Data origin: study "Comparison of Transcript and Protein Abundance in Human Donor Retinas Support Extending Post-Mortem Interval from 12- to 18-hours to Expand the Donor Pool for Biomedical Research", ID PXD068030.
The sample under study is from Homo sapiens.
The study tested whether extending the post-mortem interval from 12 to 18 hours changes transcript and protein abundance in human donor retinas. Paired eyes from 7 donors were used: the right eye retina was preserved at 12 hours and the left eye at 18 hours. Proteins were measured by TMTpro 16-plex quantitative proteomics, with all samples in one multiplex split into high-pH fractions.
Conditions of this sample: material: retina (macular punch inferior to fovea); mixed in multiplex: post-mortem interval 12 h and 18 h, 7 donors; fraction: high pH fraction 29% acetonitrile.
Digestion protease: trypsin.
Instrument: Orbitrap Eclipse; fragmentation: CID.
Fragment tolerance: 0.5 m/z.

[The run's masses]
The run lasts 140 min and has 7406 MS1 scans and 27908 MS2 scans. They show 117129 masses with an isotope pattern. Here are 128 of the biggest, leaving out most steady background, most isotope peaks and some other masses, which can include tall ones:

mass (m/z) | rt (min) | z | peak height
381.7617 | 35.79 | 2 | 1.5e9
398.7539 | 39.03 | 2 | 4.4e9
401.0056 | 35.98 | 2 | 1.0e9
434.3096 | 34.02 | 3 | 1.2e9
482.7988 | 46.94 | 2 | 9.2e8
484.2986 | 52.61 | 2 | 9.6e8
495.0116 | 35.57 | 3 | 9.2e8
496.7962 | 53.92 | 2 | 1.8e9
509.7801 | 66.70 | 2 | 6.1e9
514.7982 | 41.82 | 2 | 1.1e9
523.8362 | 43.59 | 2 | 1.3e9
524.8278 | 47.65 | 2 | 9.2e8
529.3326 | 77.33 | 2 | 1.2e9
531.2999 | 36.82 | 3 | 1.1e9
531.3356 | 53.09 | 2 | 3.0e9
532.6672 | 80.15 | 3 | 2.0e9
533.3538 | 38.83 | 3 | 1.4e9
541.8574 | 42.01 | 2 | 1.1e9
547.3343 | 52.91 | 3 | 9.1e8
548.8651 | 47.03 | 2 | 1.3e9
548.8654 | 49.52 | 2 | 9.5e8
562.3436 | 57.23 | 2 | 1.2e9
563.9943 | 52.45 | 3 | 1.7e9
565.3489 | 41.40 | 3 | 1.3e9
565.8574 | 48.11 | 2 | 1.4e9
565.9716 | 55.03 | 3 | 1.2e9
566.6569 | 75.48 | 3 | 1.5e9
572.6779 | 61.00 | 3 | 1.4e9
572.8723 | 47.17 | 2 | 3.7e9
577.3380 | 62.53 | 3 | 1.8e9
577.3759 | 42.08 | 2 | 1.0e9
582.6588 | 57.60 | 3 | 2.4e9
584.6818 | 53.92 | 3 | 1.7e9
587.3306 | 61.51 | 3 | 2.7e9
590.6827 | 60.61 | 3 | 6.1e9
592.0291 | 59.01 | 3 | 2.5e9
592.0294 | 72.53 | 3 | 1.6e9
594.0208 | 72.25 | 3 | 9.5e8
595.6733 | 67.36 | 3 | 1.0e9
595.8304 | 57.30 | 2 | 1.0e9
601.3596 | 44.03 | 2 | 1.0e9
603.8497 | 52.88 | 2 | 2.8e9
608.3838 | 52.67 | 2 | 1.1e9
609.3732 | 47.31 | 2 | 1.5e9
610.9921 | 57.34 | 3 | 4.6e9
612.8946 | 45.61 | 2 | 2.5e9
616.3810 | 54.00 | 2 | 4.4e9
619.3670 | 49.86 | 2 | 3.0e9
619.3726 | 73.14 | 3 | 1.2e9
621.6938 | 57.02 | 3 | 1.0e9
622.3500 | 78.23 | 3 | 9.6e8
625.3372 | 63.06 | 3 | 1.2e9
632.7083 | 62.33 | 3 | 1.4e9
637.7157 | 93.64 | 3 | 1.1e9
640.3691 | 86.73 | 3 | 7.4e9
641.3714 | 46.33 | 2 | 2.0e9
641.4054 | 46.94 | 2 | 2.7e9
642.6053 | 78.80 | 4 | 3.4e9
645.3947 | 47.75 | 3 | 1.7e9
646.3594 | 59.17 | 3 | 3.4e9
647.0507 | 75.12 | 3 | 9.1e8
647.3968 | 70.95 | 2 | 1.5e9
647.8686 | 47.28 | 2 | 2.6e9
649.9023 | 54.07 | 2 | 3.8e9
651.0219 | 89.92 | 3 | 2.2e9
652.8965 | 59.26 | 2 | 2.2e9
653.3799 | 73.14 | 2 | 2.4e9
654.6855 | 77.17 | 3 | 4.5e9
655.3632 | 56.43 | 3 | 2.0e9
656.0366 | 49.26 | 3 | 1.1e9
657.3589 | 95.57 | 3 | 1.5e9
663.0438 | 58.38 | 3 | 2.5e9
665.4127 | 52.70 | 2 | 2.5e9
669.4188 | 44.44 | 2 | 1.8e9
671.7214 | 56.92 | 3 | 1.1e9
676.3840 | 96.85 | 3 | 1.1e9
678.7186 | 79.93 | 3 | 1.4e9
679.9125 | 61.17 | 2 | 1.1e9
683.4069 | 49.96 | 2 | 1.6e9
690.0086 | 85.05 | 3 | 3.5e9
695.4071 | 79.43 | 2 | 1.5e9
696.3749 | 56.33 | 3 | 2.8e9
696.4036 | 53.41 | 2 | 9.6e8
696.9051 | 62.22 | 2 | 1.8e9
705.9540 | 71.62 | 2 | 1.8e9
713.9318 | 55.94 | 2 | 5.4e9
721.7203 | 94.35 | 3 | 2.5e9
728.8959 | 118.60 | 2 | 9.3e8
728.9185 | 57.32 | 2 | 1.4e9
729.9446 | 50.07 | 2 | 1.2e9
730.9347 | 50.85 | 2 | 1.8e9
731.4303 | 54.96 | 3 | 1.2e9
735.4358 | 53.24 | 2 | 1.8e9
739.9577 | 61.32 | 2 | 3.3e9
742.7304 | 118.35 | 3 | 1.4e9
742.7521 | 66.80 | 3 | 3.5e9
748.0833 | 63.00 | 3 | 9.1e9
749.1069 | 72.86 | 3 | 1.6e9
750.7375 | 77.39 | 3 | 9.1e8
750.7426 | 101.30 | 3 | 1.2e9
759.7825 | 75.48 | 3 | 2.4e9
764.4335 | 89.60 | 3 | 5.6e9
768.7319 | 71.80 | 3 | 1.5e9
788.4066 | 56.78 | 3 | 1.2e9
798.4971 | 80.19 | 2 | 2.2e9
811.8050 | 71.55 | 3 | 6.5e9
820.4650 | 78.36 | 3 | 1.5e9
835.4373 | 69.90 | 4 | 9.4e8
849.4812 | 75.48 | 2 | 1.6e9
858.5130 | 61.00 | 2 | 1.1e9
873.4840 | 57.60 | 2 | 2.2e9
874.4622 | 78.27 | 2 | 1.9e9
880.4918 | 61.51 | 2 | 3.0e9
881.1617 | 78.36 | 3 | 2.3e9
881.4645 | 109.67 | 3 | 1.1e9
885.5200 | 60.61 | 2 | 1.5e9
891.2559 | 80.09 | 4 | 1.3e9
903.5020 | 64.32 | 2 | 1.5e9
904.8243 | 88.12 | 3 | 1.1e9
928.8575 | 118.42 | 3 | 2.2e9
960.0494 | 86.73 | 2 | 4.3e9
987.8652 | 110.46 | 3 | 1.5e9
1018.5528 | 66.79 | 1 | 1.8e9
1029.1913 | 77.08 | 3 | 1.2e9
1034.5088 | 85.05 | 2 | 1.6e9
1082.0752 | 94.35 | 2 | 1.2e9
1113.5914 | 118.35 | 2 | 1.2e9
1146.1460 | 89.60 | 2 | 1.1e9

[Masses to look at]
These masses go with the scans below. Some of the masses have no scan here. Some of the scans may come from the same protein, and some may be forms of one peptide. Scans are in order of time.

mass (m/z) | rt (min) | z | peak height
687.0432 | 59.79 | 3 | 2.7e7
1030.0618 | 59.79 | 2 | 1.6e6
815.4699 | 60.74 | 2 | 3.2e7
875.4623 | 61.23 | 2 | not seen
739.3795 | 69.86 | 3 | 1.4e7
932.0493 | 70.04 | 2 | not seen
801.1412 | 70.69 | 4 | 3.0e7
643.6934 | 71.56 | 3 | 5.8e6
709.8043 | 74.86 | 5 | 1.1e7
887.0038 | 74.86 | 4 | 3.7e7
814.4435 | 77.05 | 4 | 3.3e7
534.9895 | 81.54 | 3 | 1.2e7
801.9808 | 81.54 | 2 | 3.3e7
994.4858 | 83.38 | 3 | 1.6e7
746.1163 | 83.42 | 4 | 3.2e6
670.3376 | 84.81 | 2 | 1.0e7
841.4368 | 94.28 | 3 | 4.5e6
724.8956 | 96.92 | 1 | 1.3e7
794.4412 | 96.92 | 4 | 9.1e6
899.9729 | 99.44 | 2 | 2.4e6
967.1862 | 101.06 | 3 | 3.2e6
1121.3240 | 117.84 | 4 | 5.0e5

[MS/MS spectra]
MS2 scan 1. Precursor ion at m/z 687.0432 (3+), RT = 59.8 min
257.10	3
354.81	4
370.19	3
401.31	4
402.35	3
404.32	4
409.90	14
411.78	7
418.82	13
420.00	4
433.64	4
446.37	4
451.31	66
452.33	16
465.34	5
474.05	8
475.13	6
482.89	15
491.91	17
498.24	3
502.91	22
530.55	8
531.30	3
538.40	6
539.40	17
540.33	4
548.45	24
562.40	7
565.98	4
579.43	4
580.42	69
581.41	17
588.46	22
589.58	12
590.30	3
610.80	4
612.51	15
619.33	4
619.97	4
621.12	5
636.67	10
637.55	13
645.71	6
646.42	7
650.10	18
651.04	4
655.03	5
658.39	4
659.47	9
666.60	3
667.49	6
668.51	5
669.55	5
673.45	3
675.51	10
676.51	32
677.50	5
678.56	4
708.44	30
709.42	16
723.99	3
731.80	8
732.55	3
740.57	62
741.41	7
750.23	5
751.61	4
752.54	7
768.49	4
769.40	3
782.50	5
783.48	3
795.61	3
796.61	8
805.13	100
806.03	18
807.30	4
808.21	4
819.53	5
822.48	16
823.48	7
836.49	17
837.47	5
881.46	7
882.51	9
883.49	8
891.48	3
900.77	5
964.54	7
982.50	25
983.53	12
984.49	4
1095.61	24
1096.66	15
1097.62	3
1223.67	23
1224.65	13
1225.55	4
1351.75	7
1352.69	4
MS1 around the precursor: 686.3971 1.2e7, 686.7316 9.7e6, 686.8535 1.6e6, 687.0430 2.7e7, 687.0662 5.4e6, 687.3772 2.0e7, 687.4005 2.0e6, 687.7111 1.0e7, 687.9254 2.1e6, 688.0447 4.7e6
Rank 1: (+304.21)-FEQLC(+57.02)LQQQEK(+304.21)
How sure: 0.99
Protein: Microtubule-actin cross-linking factor 1, isoforms 1/2/3/4/5 (MACF1, Q9UPN3)
Interpreted peaks:
mz,ion
805.13,b10(2+)
580.42,y2
451.31,y1
740.57,b9(2+)
676.51,b8(2+)
708.44,y3
982.50,b5
1095.61,b6
548.45,b6(2+)
1223.67,b7
836.49,y4
539.40,y6(2+) or b6-H2O(2+)
491.91,b5(2+)
822.48,b4
482.89,y5(2+) or b5-H2O(2+)
612.51,b7(2+)
1096.66,b6 iso1
418.82,y4(2+)
1224.65,b7 iso1
983.53,b5 iso1
530.55,y6-H2O(2+)
823.48,b4 iso1
562.40,y2-H2O
1351.75,b8
837.47,y4 iso1
619.33,y7(2+)
1352.69,b8 iso1

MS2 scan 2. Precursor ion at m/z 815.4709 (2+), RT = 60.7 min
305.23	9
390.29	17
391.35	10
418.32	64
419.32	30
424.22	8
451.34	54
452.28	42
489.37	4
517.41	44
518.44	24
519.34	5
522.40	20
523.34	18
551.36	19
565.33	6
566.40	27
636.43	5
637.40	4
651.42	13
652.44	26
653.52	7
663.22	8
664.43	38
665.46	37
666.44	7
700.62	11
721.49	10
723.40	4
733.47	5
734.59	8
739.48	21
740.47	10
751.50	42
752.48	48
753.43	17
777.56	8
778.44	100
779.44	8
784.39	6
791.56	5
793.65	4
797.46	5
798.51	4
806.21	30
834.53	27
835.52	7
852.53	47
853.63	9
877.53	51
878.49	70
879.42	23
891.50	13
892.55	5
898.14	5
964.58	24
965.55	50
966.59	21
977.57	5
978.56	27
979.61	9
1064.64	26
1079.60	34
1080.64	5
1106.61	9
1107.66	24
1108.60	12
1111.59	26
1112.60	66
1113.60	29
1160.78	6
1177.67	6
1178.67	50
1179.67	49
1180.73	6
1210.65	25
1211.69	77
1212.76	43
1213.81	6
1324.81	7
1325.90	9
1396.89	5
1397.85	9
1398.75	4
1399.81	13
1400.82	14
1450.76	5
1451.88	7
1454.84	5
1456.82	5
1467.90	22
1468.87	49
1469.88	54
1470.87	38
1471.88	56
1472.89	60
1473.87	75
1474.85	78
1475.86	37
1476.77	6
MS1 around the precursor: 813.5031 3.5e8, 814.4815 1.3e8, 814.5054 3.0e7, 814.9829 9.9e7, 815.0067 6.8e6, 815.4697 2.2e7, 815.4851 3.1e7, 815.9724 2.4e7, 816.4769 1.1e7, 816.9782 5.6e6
Rank 1: (+304.21)-DVFSVETPK(+304.21)
How sure: 0.70
Protein: Microtubule-actin cross-linking factor 1, isoforms 1/2/3/4/5 (MACF1, Q9UPN3), if the peptide is right
Interpreted peaks:
mz,ion
778.44,y4
451.34,y1
877.53,y5
852.53,b5
834.53,b5-H2O
1064.64,b7-H2O
1111.59,y7
1210.65,y8
964.58,y6
753.43,b4
853.63,b5 iso1
779.44,y4 iso1
666.44,b3
835.52,b5-H2O iso1
519.34,b2

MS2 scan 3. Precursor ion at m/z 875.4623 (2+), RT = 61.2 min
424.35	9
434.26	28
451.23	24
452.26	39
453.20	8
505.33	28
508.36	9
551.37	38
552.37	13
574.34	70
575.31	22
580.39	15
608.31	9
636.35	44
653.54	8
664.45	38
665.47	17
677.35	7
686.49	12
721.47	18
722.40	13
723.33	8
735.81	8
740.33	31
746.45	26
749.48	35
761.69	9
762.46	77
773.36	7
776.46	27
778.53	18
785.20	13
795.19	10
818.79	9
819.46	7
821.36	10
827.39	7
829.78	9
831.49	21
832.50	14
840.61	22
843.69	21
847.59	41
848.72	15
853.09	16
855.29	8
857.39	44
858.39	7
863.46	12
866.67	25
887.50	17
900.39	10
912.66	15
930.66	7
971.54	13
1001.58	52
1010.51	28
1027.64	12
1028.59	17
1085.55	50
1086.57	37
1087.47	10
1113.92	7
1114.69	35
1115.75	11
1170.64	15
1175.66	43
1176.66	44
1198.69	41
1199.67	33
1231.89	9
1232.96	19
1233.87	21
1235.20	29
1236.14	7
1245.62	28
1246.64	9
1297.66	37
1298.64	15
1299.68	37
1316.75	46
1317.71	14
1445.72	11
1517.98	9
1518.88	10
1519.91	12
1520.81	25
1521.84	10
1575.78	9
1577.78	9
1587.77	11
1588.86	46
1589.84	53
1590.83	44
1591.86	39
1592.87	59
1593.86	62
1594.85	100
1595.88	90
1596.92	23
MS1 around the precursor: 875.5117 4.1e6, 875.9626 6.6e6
Rank 1: (+304.21)-EAMLNFC(+57.02)EK(+304.21)
How sure: 0.99
Protein: Leiomodin-1 (LMOD1, P29536)
Interpreted peaks:
mz,ion
1001.58,y5
1316.75,y8
636.35,b3
1299.68,b8
1114.69,y6
749.48,b4
740.33,y3
505.33,b2
434.26,b1
1010.51,b6
1245.62,y7
866.67,prec-H2O(2+)
451.23,y1
887.50,y4
1170.64,b7
580.39,y2
1317.71,y8 iso1
863.46,b5
1115.75,y6 iso1
1246.64,y7 iso1
608.31,a3

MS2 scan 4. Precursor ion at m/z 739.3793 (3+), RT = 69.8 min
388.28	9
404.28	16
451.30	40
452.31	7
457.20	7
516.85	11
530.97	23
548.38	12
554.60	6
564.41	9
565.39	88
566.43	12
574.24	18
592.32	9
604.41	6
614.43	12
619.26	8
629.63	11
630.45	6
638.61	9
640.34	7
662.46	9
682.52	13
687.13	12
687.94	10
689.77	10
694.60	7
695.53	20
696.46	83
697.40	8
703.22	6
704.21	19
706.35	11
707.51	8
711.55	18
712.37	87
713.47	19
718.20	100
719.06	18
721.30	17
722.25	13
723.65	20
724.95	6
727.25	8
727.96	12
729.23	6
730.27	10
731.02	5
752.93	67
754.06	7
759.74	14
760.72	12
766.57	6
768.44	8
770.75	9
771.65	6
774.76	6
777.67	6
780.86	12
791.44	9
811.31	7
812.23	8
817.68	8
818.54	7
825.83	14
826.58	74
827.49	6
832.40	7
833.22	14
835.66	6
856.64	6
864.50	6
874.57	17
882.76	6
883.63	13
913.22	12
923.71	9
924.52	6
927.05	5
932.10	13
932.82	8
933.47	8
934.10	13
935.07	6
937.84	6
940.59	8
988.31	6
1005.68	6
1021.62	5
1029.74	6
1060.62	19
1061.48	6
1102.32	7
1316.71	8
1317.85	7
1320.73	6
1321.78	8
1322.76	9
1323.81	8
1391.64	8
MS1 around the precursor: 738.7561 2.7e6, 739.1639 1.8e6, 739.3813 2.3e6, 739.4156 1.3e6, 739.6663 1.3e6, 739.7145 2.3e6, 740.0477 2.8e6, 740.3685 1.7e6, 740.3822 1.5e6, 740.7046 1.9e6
Rank 1: (+304.21)-VTNM(+15.99)M(+15.99)FSEDLFNK(+304.21)
How sure: 0.99
Protein: Interphotoreceptor matrix proteoglycan 2 (IMPG2, Q9BZV3)
Interpreted peaks:
mz,ion
565.39,y2
712.37,y3
696.46,b9(2+)
826.58,b11(2+)
752.93,b10(2+)
451.30,y1
530.97,b6(2+)
1060.62,b6
713.47,y3 iso1
574.24,b7(2+)
874.57,b12-H2O(2+)
404.28,b1
883.63,b12(2+)
566.43,y2 iso1
548.38,y2-NH3
619.26,b3
1391.64,b9
940.59,y5
452.31,y1 iso1
856.64,y11(2+)
766.57,b4
1061.48,b6 iso1

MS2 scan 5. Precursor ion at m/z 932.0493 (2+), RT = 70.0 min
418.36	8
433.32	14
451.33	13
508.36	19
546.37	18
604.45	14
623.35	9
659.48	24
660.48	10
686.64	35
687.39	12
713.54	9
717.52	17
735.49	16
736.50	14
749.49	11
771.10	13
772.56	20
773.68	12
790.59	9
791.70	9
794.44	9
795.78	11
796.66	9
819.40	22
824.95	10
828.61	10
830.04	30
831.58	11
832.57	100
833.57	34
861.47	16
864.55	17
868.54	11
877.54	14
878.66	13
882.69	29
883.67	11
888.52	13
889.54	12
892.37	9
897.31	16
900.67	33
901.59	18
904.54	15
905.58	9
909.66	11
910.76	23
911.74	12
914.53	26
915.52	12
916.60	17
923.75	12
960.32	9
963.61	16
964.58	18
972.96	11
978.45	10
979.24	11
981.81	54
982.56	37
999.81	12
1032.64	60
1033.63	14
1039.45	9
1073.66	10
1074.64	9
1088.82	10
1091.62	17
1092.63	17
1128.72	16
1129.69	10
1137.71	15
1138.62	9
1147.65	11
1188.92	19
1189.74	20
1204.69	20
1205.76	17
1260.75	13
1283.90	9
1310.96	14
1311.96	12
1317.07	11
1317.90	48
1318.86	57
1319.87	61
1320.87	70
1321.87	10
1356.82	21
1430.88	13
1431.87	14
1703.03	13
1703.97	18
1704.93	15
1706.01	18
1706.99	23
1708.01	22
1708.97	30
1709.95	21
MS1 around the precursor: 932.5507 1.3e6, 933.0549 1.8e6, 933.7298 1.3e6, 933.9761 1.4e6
Rank 1: (+304.21)-QLLLQVESTTVATR
How sure: 0.99
Protein: Ribosomal oxygenase 2 (RIOX2, Q8IUF8)
Interpreted peaks:
mz,ion
981.81,b6-H2O
1317.90,y12
982.56,b6-NH3
900.67,b5
882.69,b5-H2O
659.48,b3
1204.69,y11
772.56,b4
546.37,b2
901.59,b5 iso1
1205.76,y11 iso1
1091.62,y10
864.55,y8
963.61,y9
735.49,y7
1128.72,b7
1431.87,y13 iso1
433.32,b1
1430.88,y13
773.68,b4 iso1
999.81,b6
660.48,b3 iso1
1129.69,b7 iso1

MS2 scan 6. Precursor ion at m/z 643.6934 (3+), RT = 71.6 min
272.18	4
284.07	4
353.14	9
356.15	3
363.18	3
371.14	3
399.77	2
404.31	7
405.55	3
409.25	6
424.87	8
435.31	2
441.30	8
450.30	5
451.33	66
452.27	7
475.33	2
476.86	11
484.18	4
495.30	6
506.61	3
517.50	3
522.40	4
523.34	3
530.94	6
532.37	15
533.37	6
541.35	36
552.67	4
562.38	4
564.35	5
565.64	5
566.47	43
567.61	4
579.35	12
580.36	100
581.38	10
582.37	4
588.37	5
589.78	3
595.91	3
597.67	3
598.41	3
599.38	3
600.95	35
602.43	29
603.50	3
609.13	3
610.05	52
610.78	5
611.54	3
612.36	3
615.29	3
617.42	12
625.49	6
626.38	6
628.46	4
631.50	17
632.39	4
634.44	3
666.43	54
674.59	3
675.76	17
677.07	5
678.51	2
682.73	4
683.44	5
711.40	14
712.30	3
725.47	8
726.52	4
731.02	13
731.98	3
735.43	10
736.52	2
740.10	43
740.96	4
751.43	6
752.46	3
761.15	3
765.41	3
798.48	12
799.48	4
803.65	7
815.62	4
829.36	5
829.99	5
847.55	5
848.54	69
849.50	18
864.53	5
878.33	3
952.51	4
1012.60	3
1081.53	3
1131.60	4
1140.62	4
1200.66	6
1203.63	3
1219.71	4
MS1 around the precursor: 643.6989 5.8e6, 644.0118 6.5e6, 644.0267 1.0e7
Rank 1: (+304.21)-VSPFLPDASMEK(+304.21)
How sure: 0.99
Protein: Interphotoreceptor matrix proteoglycan 2 (IMPG2, Q9BZV3)
Interpreted peaks:
mz,ion
580.36,y2
848.54,b5
451.33,y1
666.43,b10-H2O(2+)
610.05,b9(2+)
566.47,b8(2+)
740.10,b11(2+)
541.35,y7(2+)
600.95,b9-H2O(2+)
849.50,b5 iso1
675.76,b10(2+)
532.37,y7-H2O(2+)
711.40,y3
731.02,b11-H2O(2+)
798.48,y4
581.38,y2 iso1
735.43,b4
404.31,b1
452.27,y1 iso1
588.37,b3
799.48,y4 iso1
562.38,y2-H2O
1131.60,b8
712.30,y3 iso1
1081.53,y7
736.52,b4 iso1

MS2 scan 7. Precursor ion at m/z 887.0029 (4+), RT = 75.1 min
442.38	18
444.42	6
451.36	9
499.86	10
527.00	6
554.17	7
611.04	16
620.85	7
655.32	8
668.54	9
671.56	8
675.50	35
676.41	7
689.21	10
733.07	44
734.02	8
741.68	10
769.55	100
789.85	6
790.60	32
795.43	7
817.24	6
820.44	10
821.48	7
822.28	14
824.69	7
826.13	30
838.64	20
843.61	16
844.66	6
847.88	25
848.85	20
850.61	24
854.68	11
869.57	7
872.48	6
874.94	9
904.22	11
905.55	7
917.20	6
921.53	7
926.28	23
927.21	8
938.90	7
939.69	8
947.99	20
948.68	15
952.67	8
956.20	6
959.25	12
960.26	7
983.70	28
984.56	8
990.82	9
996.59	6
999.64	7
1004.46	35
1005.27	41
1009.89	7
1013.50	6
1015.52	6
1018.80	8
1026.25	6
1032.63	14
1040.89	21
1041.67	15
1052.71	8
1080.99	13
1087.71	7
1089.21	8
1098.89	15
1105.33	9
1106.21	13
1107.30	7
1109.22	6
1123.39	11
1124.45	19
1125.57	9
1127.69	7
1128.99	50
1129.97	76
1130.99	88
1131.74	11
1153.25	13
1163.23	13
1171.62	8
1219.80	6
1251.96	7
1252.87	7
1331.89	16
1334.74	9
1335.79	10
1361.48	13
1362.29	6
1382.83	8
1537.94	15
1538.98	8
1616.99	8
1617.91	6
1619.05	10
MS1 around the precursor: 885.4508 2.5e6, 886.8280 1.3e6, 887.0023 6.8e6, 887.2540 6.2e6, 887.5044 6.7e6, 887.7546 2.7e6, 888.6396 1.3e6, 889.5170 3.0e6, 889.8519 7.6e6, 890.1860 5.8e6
Rank 1: (+304.21)-SK(+304.21)PWLEDDDSLLPAEIEDK(+304.21)K(+304.21)
How sure: 0.99
Protein: Interphotoreceptor matrix proteoglycan 2 (IMPG2, Q9BZV3)
Interpreted peaks:
mz,ion
769.55,y8(2+)
733.07,b7(2+) or y14(3+)
675.50,b6(2+)
1004.46,b12(2+)
790.60,b8(2+)
826.13,y9(2+)
983.70,y12(2+)
847.88,b9(2+)
926.28,y11(2+)
1040.89,y13(2+)
947.99,b11(2+)
442.38,y2(2+)
1331.89,b18(2+) or b6-H2O
611.04,b5(2+)
1098.89,y14(2+)
1537.94,y8
1163.23,y15(2+)
1153.25,b15(2+)
1361.48,y18(2+)
499.86,y3(2+)
451.36,y1
1538.98,y8 iso1
1127.69,y4
921.53,b3
824.69,b2
620.85,y5(2+)
1219.80,y16(2+)

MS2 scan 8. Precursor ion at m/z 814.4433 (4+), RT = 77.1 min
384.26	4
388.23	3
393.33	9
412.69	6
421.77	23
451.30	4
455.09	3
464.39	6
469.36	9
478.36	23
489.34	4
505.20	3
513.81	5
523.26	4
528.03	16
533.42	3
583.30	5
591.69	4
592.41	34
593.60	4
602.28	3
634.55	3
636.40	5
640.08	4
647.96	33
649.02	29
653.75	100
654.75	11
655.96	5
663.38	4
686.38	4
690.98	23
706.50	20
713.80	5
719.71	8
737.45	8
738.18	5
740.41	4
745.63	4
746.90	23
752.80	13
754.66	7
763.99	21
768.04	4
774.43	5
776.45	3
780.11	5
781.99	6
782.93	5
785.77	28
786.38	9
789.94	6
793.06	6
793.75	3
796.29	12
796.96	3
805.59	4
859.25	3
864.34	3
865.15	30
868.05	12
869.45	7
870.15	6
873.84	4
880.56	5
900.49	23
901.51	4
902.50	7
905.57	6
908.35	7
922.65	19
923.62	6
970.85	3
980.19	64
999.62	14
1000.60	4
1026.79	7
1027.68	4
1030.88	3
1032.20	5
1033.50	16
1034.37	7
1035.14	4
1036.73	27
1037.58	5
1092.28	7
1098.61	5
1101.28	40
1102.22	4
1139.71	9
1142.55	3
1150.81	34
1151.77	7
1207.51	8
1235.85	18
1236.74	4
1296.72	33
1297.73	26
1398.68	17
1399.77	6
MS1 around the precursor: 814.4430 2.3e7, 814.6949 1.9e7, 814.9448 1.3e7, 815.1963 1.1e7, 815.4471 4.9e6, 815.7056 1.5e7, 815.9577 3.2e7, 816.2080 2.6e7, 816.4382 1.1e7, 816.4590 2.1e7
Rank 1: (+304.21)-VEN(+0.98)HGLVELDDK(+304.21)PTVVYTISNFR
How sure: 0.95
Protein: Interphotoreceptor matrix proteoglycan 2 (IMPG2, Q9BZV3)
Interpreted peaks:
mz,ion
653.75,y14(3+) or b12(3+)
980.19,y14(2+) or b12(2+)
1101.28,y16(2+)
1150.81,y17(2+)
592.41,b8(2+)
1296.72,y11 or b9
865.15,y12(2+)
785.77,b16(3+)
1036.73,y15(2+)
421.77,b5(2+)
900.49,y7
478.36,b6(2+)
763.99,b11(2+)
706.50,b10(2+)
922.65,y13(2+)
1235.85,y19(2+)
528.03,b7(2+)
999.62,y8
752.80,b15(3+)
393.33,b4(2+)
737.45,y6
1098.61,y9
636.40,y5
523.26,y4
901.51,y7 iso1
1000.60,y8 iso1
533.42,b2

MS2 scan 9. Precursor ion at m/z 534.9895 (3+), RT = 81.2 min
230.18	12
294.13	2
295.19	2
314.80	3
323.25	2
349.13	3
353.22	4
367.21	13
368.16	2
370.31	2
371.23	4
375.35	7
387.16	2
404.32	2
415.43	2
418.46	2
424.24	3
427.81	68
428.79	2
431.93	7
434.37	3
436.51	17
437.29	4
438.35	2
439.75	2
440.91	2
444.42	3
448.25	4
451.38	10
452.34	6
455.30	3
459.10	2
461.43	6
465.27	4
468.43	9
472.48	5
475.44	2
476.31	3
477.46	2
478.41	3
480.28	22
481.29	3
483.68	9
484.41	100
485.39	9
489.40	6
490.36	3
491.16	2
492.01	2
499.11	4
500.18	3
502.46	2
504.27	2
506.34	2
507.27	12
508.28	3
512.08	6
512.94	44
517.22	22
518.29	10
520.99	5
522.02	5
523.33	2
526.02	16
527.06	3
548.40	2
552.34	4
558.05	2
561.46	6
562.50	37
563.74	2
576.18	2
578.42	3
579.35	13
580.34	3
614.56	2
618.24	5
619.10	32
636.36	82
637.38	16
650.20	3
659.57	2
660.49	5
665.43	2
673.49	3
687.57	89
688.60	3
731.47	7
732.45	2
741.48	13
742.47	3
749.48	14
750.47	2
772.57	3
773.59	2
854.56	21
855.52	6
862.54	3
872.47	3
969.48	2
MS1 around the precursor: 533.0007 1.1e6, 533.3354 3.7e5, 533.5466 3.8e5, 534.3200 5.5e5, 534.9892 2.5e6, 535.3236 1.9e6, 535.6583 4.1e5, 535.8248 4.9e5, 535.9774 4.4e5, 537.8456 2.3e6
Rank 1: (+304.21)-EPPLLLGVLHPN
How sure: 0.99
Protein: Adipocyte plasma membrane-associated protein (APMAP, Q9HDC9)
Interpreted peaks:
mz,ion
484.41,b6(2+)
687.57,b10(2+)
636.36,y6
427.81,b5(2+)
512.94,b7(2+)
562.50,b8(2+)
619.10,b9(2+)
480.28,y4
854.56,b5
637.38,y6 iso1
749.48,y7
579.35,y5
741.48,b4
367.21,y3
230.18,y2
855.52,b5 iso1
481.29,y4 iso1
580.34,y5 iso1
862.54,y8
742.47,b4 iso1
434.37,b1
750.47,y7 iso1
368.16,y3 iso1

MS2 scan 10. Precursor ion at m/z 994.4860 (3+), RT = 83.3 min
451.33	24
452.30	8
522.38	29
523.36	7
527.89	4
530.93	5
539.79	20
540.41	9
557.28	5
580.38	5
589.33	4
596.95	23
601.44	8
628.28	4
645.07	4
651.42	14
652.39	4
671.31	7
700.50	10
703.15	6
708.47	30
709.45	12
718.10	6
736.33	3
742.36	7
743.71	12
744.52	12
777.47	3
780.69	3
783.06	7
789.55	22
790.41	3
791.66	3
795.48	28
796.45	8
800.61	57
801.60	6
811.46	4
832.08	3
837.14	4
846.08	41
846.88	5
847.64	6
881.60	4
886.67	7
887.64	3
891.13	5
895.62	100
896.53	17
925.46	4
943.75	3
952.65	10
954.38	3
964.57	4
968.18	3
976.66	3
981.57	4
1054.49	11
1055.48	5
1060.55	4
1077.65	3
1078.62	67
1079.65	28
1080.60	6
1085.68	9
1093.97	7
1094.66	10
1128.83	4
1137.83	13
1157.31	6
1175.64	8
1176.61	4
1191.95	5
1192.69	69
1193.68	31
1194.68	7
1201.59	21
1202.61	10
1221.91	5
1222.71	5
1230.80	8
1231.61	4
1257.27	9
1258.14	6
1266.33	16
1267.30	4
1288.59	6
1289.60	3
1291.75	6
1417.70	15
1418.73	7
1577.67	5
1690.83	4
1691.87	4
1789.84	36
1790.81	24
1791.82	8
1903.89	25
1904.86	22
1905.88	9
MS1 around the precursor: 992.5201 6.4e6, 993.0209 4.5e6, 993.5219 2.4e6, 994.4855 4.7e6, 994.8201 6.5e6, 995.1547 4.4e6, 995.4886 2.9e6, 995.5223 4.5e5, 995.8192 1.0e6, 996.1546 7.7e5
Rank 1: (+304.21)-FQAC(+57.02)NEFSEC(+57.02)LVNPWSGEAK(+304.21)
How sure: 0.99
Protein: Interphotoreceptor matrix proteoglycan 2 (IMPG2, Q9BZV3)
Interpreted peaks:
mz,ion
895.62,b12(2+)
1192.69,y8
1078.62,y7
846.08,b11(2+)
1789.84,b12
1193.68,y8 iso1
708.47,y4
522.38,y2
795.48,y5
1079.65,y7 iso1
1903.89,b13
1790.81,b12 iso1
451.33,y1
596.95,y8(2+)
789.55,b10(2+)
1904.86,b13 iso1
1201.59,b7 or y18(2+)
539.79,y7(2+)
1266.33,b19(2+)
1417.70,b9
651.42,y3 or b3
1137.83,b16(2+)
709.45,y4 iso1
1054.49,b6
952.65,b13(2+)
1257.27,b19-H2O(2+) or y19-NH3(2+)
1230.80,b18(2+)
796.45,y5 iso1
1175.64,y8-NH3
1418.73,b9 iso1
783.06,y11(2+)
523.36,y2 iso1
1291.75,y9
703.15,y10(2+)
1288.59,b8
847.64,y12(2+)
580.38,b2
1577.67,b10
1055.48,b6 iso1
891.13,y13(2+)
1690.83,b11
1060.55,y7-H2O
1691.87,b11 iso1
811.46,b4
925.46,b5
981.57,y6
1176.61,y8-NH3 iso1
777.47,y5-H2O
1289.60,b8 iso1

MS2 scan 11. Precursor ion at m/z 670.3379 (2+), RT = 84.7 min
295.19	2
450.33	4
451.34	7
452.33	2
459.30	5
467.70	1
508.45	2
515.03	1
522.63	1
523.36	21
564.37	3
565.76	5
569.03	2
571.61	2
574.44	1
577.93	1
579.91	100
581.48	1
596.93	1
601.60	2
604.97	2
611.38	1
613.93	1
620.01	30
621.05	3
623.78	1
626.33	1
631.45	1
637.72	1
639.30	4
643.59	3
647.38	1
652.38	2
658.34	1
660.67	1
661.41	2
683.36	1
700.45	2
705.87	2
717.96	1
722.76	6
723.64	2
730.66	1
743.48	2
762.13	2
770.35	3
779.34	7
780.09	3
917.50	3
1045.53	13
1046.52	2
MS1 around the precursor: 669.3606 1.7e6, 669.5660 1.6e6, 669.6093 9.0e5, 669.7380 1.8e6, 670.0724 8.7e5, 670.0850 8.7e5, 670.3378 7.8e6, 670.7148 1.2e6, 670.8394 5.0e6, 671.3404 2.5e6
Rank 1: (+304.21)-AFC(+57.02)SFQIY
How sure: 0.70
Protein: Cystatin-C (CST3, P01034), if the peptide is right
Interpreted peaks:
mz,ion
523.36,b2
1045.53,b6
639.30,y5-H2O
917.50,b5
770.35,b4
661.41,prec-H2O(2+)
1046.52,b6 iso1

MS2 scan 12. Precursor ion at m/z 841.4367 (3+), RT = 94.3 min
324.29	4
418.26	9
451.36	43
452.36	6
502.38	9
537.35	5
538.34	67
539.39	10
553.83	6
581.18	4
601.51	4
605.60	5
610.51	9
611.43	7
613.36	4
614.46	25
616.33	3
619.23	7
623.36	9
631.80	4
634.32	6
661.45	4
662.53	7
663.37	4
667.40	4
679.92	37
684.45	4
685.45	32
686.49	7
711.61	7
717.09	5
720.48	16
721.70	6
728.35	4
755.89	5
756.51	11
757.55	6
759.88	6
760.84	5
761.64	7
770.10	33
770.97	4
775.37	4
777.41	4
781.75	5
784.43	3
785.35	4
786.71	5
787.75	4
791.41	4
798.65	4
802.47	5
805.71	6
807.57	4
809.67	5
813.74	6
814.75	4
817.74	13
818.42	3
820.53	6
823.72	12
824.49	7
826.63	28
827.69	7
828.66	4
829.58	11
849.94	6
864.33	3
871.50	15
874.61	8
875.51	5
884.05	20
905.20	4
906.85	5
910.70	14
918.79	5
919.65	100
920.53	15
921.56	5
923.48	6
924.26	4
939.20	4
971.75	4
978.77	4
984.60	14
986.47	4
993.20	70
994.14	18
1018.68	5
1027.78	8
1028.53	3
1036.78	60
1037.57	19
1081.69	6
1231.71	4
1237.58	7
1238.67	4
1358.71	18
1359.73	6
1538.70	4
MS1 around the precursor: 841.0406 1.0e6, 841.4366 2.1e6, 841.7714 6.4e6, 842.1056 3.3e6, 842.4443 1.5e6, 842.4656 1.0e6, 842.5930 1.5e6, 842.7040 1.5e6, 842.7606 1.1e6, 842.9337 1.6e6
Rank 1: (+304.21)-LSEEC(+57.02)NSLSDVLDAFSK(+304.21)
How sure: 0.99
Protein: FAST kinase domain-containing protein 2, mitochondrial (FASTKD2, Q9NYY8)
Interpreted peaks:
mz,ion
919.65,b14(2+)
993.20,b15(2+)
538.34,y2
1036.78,b16(2+)
451.36,y1
770.10,b11(2+)
685.45,y3
826.63,b12(2+)
884.05,b13(2+)
720.48,b10(2+)
871.50,y5
984.60,y6
910.70,b14-H2O(2+)
756.51,y4
539.39,y2 iso1
610.51,b8-H2O(2+)
418.26,b1
1237.58,b8
686.49,y3 iso1
452.36,y1 iso1
923.48,b5
757.55,y4 iso1
1238.67,b8 iso1
667.40,y3-H2O
1538.70,b11

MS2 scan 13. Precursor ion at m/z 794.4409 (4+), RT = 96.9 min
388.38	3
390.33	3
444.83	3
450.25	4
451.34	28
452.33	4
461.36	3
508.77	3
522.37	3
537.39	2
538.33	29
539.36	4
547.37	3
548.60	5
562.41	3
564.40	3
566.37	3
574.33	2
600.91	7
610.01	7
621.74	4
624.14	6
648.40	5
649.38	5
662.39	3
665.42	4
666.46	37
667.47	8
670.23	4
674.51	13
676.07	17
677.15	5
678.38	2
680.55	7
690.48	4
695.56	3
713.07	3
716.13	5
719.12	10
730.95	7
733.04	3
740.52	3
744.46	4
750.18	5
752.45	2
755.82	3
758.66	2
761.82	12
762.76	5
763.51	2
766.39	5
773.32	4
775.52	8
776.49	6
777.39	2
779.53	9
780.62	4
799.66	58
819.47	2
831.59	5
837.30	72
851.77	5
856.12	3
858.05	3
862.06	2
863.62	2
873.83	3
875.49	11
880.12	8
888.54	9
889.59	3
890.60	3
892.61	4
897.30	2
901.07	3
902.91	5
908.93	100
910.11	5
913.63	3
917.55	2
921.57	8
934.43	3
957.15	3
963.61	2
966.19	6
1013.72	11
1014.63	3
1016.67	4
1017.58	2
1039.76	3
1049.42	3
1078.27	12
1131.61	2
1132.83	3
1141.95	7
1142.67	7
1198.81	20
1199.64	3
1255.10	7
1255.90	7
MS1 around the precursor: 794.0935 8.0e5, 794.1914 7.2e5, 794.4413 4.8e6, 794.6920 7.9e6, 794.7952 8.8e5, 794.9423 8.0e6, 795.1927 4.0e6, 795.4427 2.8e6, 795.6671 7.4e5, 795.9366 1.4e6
Rank 1: (+304.21)-LEDLLQDSMDEK(+304.21)EQLIQSK(+304.21)
How sure: 0.99
Protein: Microtubule-actin cross-linking factor 1, isoforms 1/2/3/4/5 (MACF1, Q9UPN3)
Interpreted peaks:
mz,ion
666.46,y3
538.33,y2
451.34,y1
1198.81,b15(2+)
1078.27,b13(2+)
875.49,y5-NH3
1013.72,b12(2+) or y12-H2O(2+)
779.53,y4
888.54,b5
775.52,b4
667.47,y3 iso1
648.40,y3-H2O
892.61,y5
1016.67,b6
452.33,y1 iso1
780.62,y4 iso1
539.36,y2 iso1
889.59,b5 iso1
547.37,b2
662.39,b3
1131.61,b7
1017.58,b6 iso1

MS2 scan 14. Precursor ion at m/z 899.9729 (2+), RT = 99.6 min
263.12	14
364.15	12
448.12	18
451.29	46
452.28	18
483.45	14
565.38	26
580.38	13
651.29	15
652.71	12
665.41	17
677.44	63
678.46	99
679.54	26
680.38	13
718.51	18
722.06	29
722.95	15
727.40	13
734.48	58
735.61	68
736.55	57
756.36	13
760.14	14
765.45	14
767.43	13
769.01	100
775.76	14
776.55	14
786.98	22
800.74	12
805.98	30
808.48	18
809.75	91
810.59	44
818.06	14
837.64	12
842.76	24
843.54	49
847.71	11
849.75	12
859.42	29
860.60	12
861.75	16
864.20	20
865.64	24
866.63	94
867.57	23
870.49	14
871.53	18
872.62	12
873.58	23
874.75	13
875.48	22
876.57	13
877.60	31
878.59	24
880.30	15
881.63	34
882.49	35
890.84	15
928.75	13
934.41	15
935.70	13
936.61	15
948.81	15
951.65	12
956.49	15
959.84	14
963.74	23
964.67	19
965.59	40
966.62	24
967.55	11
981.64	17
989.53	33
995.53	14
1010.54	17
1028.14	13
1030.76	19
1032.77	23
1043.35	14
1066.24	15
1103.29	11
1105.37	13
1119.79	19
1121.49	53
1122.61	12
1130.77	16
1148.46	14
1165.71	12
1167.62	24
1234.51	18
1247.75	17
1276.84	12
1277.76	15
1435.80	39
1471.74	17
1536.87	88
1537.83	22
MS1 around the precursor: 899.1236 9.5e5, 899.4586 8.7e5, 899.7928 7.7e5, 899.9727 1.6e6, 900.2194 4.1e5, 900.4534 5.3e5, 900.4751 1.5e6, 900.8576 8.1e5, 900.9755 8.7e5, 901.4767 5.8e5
Rank 1: (+304.21)-FILPEGASQGMTPF
How sure: 0.99
Protein: Microtubule-actin cross-linking factor 1, isoforms 1/2/3/4/5 (MACF1, Q9UPN3)
Interpreted peaks:
mz,ion
678.46,b3
1536.87,b12
1121.49,y11
1435.80,b11
565.38,b2
679.54,b3 iso1
1537.83,b12 iso1
1119.79,b8
1234.51,y12
452.28,b1
1247.75,b9
890.84,prec-H2O(2+)
263.12,y2
767.43,y7
364.15,y3
1122.61,y11 iso1

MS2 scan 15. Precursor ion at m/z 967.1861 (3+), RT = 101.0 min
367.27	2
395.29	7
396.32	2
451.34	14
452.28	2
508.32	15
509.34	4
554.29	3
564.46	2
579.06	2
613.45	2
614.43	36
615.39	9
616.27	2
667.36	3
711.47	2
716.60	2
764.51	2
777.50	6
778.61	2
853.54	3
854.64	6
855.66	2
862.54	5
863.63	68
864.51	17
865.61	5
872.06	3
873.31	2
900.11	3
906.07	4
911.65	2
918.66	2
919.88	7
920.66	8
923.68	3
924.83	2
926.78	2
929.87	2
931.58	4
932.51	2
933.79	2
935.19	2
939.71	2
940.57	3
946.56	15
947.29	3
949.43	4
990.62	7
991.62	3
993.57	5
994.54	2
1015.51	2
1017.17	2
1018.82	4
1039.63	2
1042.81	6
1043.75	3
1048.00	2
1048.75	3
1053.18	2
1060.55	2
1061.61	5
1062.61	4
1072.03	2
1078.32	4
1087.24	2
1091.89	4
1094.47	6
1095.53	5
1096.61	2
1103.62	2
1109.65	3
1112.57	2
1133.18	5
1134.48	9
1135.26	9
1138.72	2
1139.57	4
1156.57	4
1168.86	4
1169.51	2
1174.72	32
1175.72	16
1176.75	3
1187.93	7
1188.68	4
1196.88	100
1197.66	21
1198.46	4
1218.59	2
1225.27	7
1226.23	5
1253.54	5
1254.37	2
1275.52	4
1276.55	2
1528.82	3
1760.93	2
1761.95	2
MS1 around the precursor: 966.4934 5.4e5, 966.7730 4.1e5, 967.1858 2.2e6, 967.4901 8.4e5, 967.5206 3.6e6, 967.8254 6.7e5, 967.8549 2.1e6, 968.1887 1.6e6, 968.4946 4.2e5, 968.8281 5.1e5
Rank 1: (+42.01)-AAPLIPLSQQIPTGNSLYESYYK(+304.21)
How sure: 0.99
Protein: Epidermal growth factor receptor substrate 15-like 1 (EPS15L1, Q9UBC2)
Interpreted peaks:
mz,ion
1196.88,y18(2+)
863.63,y12(2+)
614.43,y2
1174.72,b11
864.51,y4
1175.72,b11 iso1
508.32,b5
451.34,y1
615.39,y2 iso1
1134.48,b21-H2O(2+)
1225.27,b22(2+)
395.29,b4
777.50,y3
1061.61,b10
993.57,y5
865.61,y4 iso1
1062.61,b10 iso1
1156.57,y6
509.34,b5 iso1
1048.00,y15(2+)
452.28,y1 iso1
396.32,b4 iso1
778.61,y3 iso1
994.54,y5 iso1

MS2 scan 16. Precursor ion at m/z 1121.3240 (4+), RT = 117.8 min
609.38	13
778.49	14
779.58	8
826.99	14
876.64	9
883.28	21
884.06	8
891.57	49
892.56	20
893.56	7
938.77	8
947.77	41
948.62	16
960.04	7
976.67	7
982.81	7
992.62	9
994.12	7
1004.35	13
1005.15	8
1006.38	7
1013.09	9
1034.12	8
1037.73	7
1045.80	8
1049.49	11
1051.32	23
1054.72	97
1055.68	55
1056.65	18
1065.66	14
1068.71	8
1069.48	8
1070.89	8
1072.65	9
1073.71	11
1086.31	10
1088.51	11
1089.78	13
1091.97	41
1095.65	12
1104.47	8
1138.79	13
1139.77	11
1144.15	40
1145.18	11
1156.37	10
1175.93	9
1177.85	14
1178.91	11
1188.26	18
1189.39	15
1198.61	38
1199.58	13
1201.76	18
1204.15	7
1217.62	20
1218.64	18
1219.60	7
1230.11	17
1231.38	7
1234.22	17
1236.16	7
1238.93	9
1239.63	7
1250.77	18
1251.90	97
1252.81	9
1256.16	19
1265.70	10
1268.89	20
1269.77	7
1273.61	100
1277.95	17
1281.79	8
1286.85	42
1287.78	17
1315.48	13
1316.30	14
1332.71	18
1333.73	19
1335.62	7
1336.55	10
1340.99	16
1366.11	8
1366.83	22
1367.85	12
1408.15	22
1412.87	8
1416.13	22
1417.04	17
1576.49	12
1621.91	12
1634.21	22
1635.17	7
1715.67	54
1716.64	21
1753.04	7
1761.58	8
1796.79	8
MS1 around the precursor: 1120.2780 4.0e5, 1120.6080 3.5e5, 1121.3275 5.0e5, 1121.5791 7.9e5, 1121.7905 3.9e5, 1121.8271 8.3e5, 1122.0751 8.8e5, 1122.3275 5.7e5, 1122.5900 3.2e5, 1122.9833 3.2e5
Rank 1: (+304.21)-LC(+57.02)SIIYPEENEVTEFFVTLEK(+304.21)DPQQEDFLQGR
How sure: 0.99
Protein: E3 ubiquitin-protein ligase UBR4 (UBR4, Q5T4S7)
Interpreted peaks:
mz,ion
1273.61,y29(3+)
1054.72,b6
1055.68,b6 iso1
891.57,b5
947.77,y13(2+)
1416.13,y21(2+)
883.28,y12(2+)
1217.62,y10
892.56,b5 iso1
1333.73,y11 iso1
1332.71,y11
1188.26,b17(2+)
1218.64,y10 iso1
1177.85,y17(2+)
778.49,b4
1004.35,y14(2+)
609.38,y10(2+)
1138.79,b16(2+)
1238.93,b18(2+)
992.62,y8
1104.47,y16(2+)
779.58,b4 iso1
1796.79,y27(2+)
1366.11,y20(2+)

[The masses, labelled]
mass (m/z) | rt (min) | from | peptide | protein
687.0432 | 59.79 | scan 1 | (+304.21)-FEQLC(+57.02)LQQQEK(+304.21) | MACF1
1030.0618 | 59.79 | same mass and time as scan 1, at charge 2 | (+304.21)-FEQLC(+57.02)LQQQEK(+304.21) | MACF1
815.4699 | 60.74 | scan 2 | (+304.21)-DVFSVETPK(+304.21) (uncertain) | MACF1, if the peptide is right
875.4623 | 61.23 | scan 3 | (+304.21)-EAMLNFC(+57.02)EK(+304.21) | LMOD1
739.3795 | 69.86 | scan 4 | (+304.21)-VTNM(+15.99)M(+15.99)FSEDLFNK(+304.21) | IMPG2
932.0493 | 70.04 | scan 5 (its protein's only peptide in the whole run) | (+304.21)-QLLLQVESTTVATR | RIOX2 (rests on one peptide)
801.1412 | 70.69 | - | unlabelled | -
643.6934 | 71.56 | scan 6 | (+304.21)-VSPFLPDASMEK(+304.21) | IMPG2
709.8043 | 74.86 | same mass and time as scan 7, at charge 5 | (+304.21)-SK(+304.21)PWLEDDDSLLPAEIEDK(+304.21)K(+304.21) | IMPG2
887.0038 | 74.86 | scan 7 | (+304.21)-SK(+304.21)PWLEDDDSLLPAEIEDK(+304.21)K(+304.21) | IMPG2
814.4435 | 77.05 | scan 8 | (+304.21)-VEN(+0.98)HGLVELDDK(+304.21)PTVVYTISNFR | IMPG2
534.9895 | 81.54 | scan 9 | (+304.21)-EPPLLLGVLHPN | APMAP
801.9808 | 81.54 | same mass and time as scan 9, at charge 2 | (+304.21)-EPPLLLGVLHPN | APMAP
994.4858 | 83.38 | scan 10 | (+304.21)-FQAC(+57.02)NEFSEC(+57.02)LVNPWSGEAK(+304.21) | IMPG2
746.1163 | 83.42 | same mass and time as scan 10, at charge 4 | (+304.21)-FQAC(+57.02)NEFSEC(+57.02)LVNPWSGEAK(+304.21) | IMPG2
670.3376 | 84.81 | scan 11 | (+304.21)-AFC(+57.02)SFQIY (uncertain) | CST3, if the peptide is right
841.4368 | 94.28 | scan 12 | (+304.21)-LSEEC(+57.02)NSLSDVLDAFSK(+304.21) | FASTKD2
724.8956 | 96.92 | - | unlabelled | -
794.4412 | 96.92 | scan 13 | (+304.21)-LEDLLQDSMDEK(+304.21)EQLIQSK(+304.21) | MACF1
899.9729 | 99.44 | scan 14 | (+304.21)-FILPEGASQGMTPF | MACF1
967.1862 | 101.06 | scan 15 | (+42.01)-AAPLIPLSQQIPTGNSLYESYYK(+304.21) | EPS15L1
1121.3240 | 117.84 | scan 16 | (+304.21)-LC(+57.02)SIIYPEENEVTEFFVTLEK(+304.21)DPQQEDFLQGR | UBR4

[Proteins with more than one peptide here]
- Scans 1, 13 and 14: 3 peptides of Microtubule-actin cross-linking factor 1, isoforms 1/2/3/4/5 (MACF1, Q9UPN3). These scans cover residues 824-842, 4202-4212 and 7202-7215 of its 7388 residues. Scan 2 may belong here too.
- Scans 4, 6, 7, 8 and 10: 5 peptides of Interphotoreceptor matrix proteoglycan 2 (IMPG2, Q9BZV3). These scans cover residues 333-355, 582-593, 629-648, 907-919 and 1016-1035 of its 1241 residues.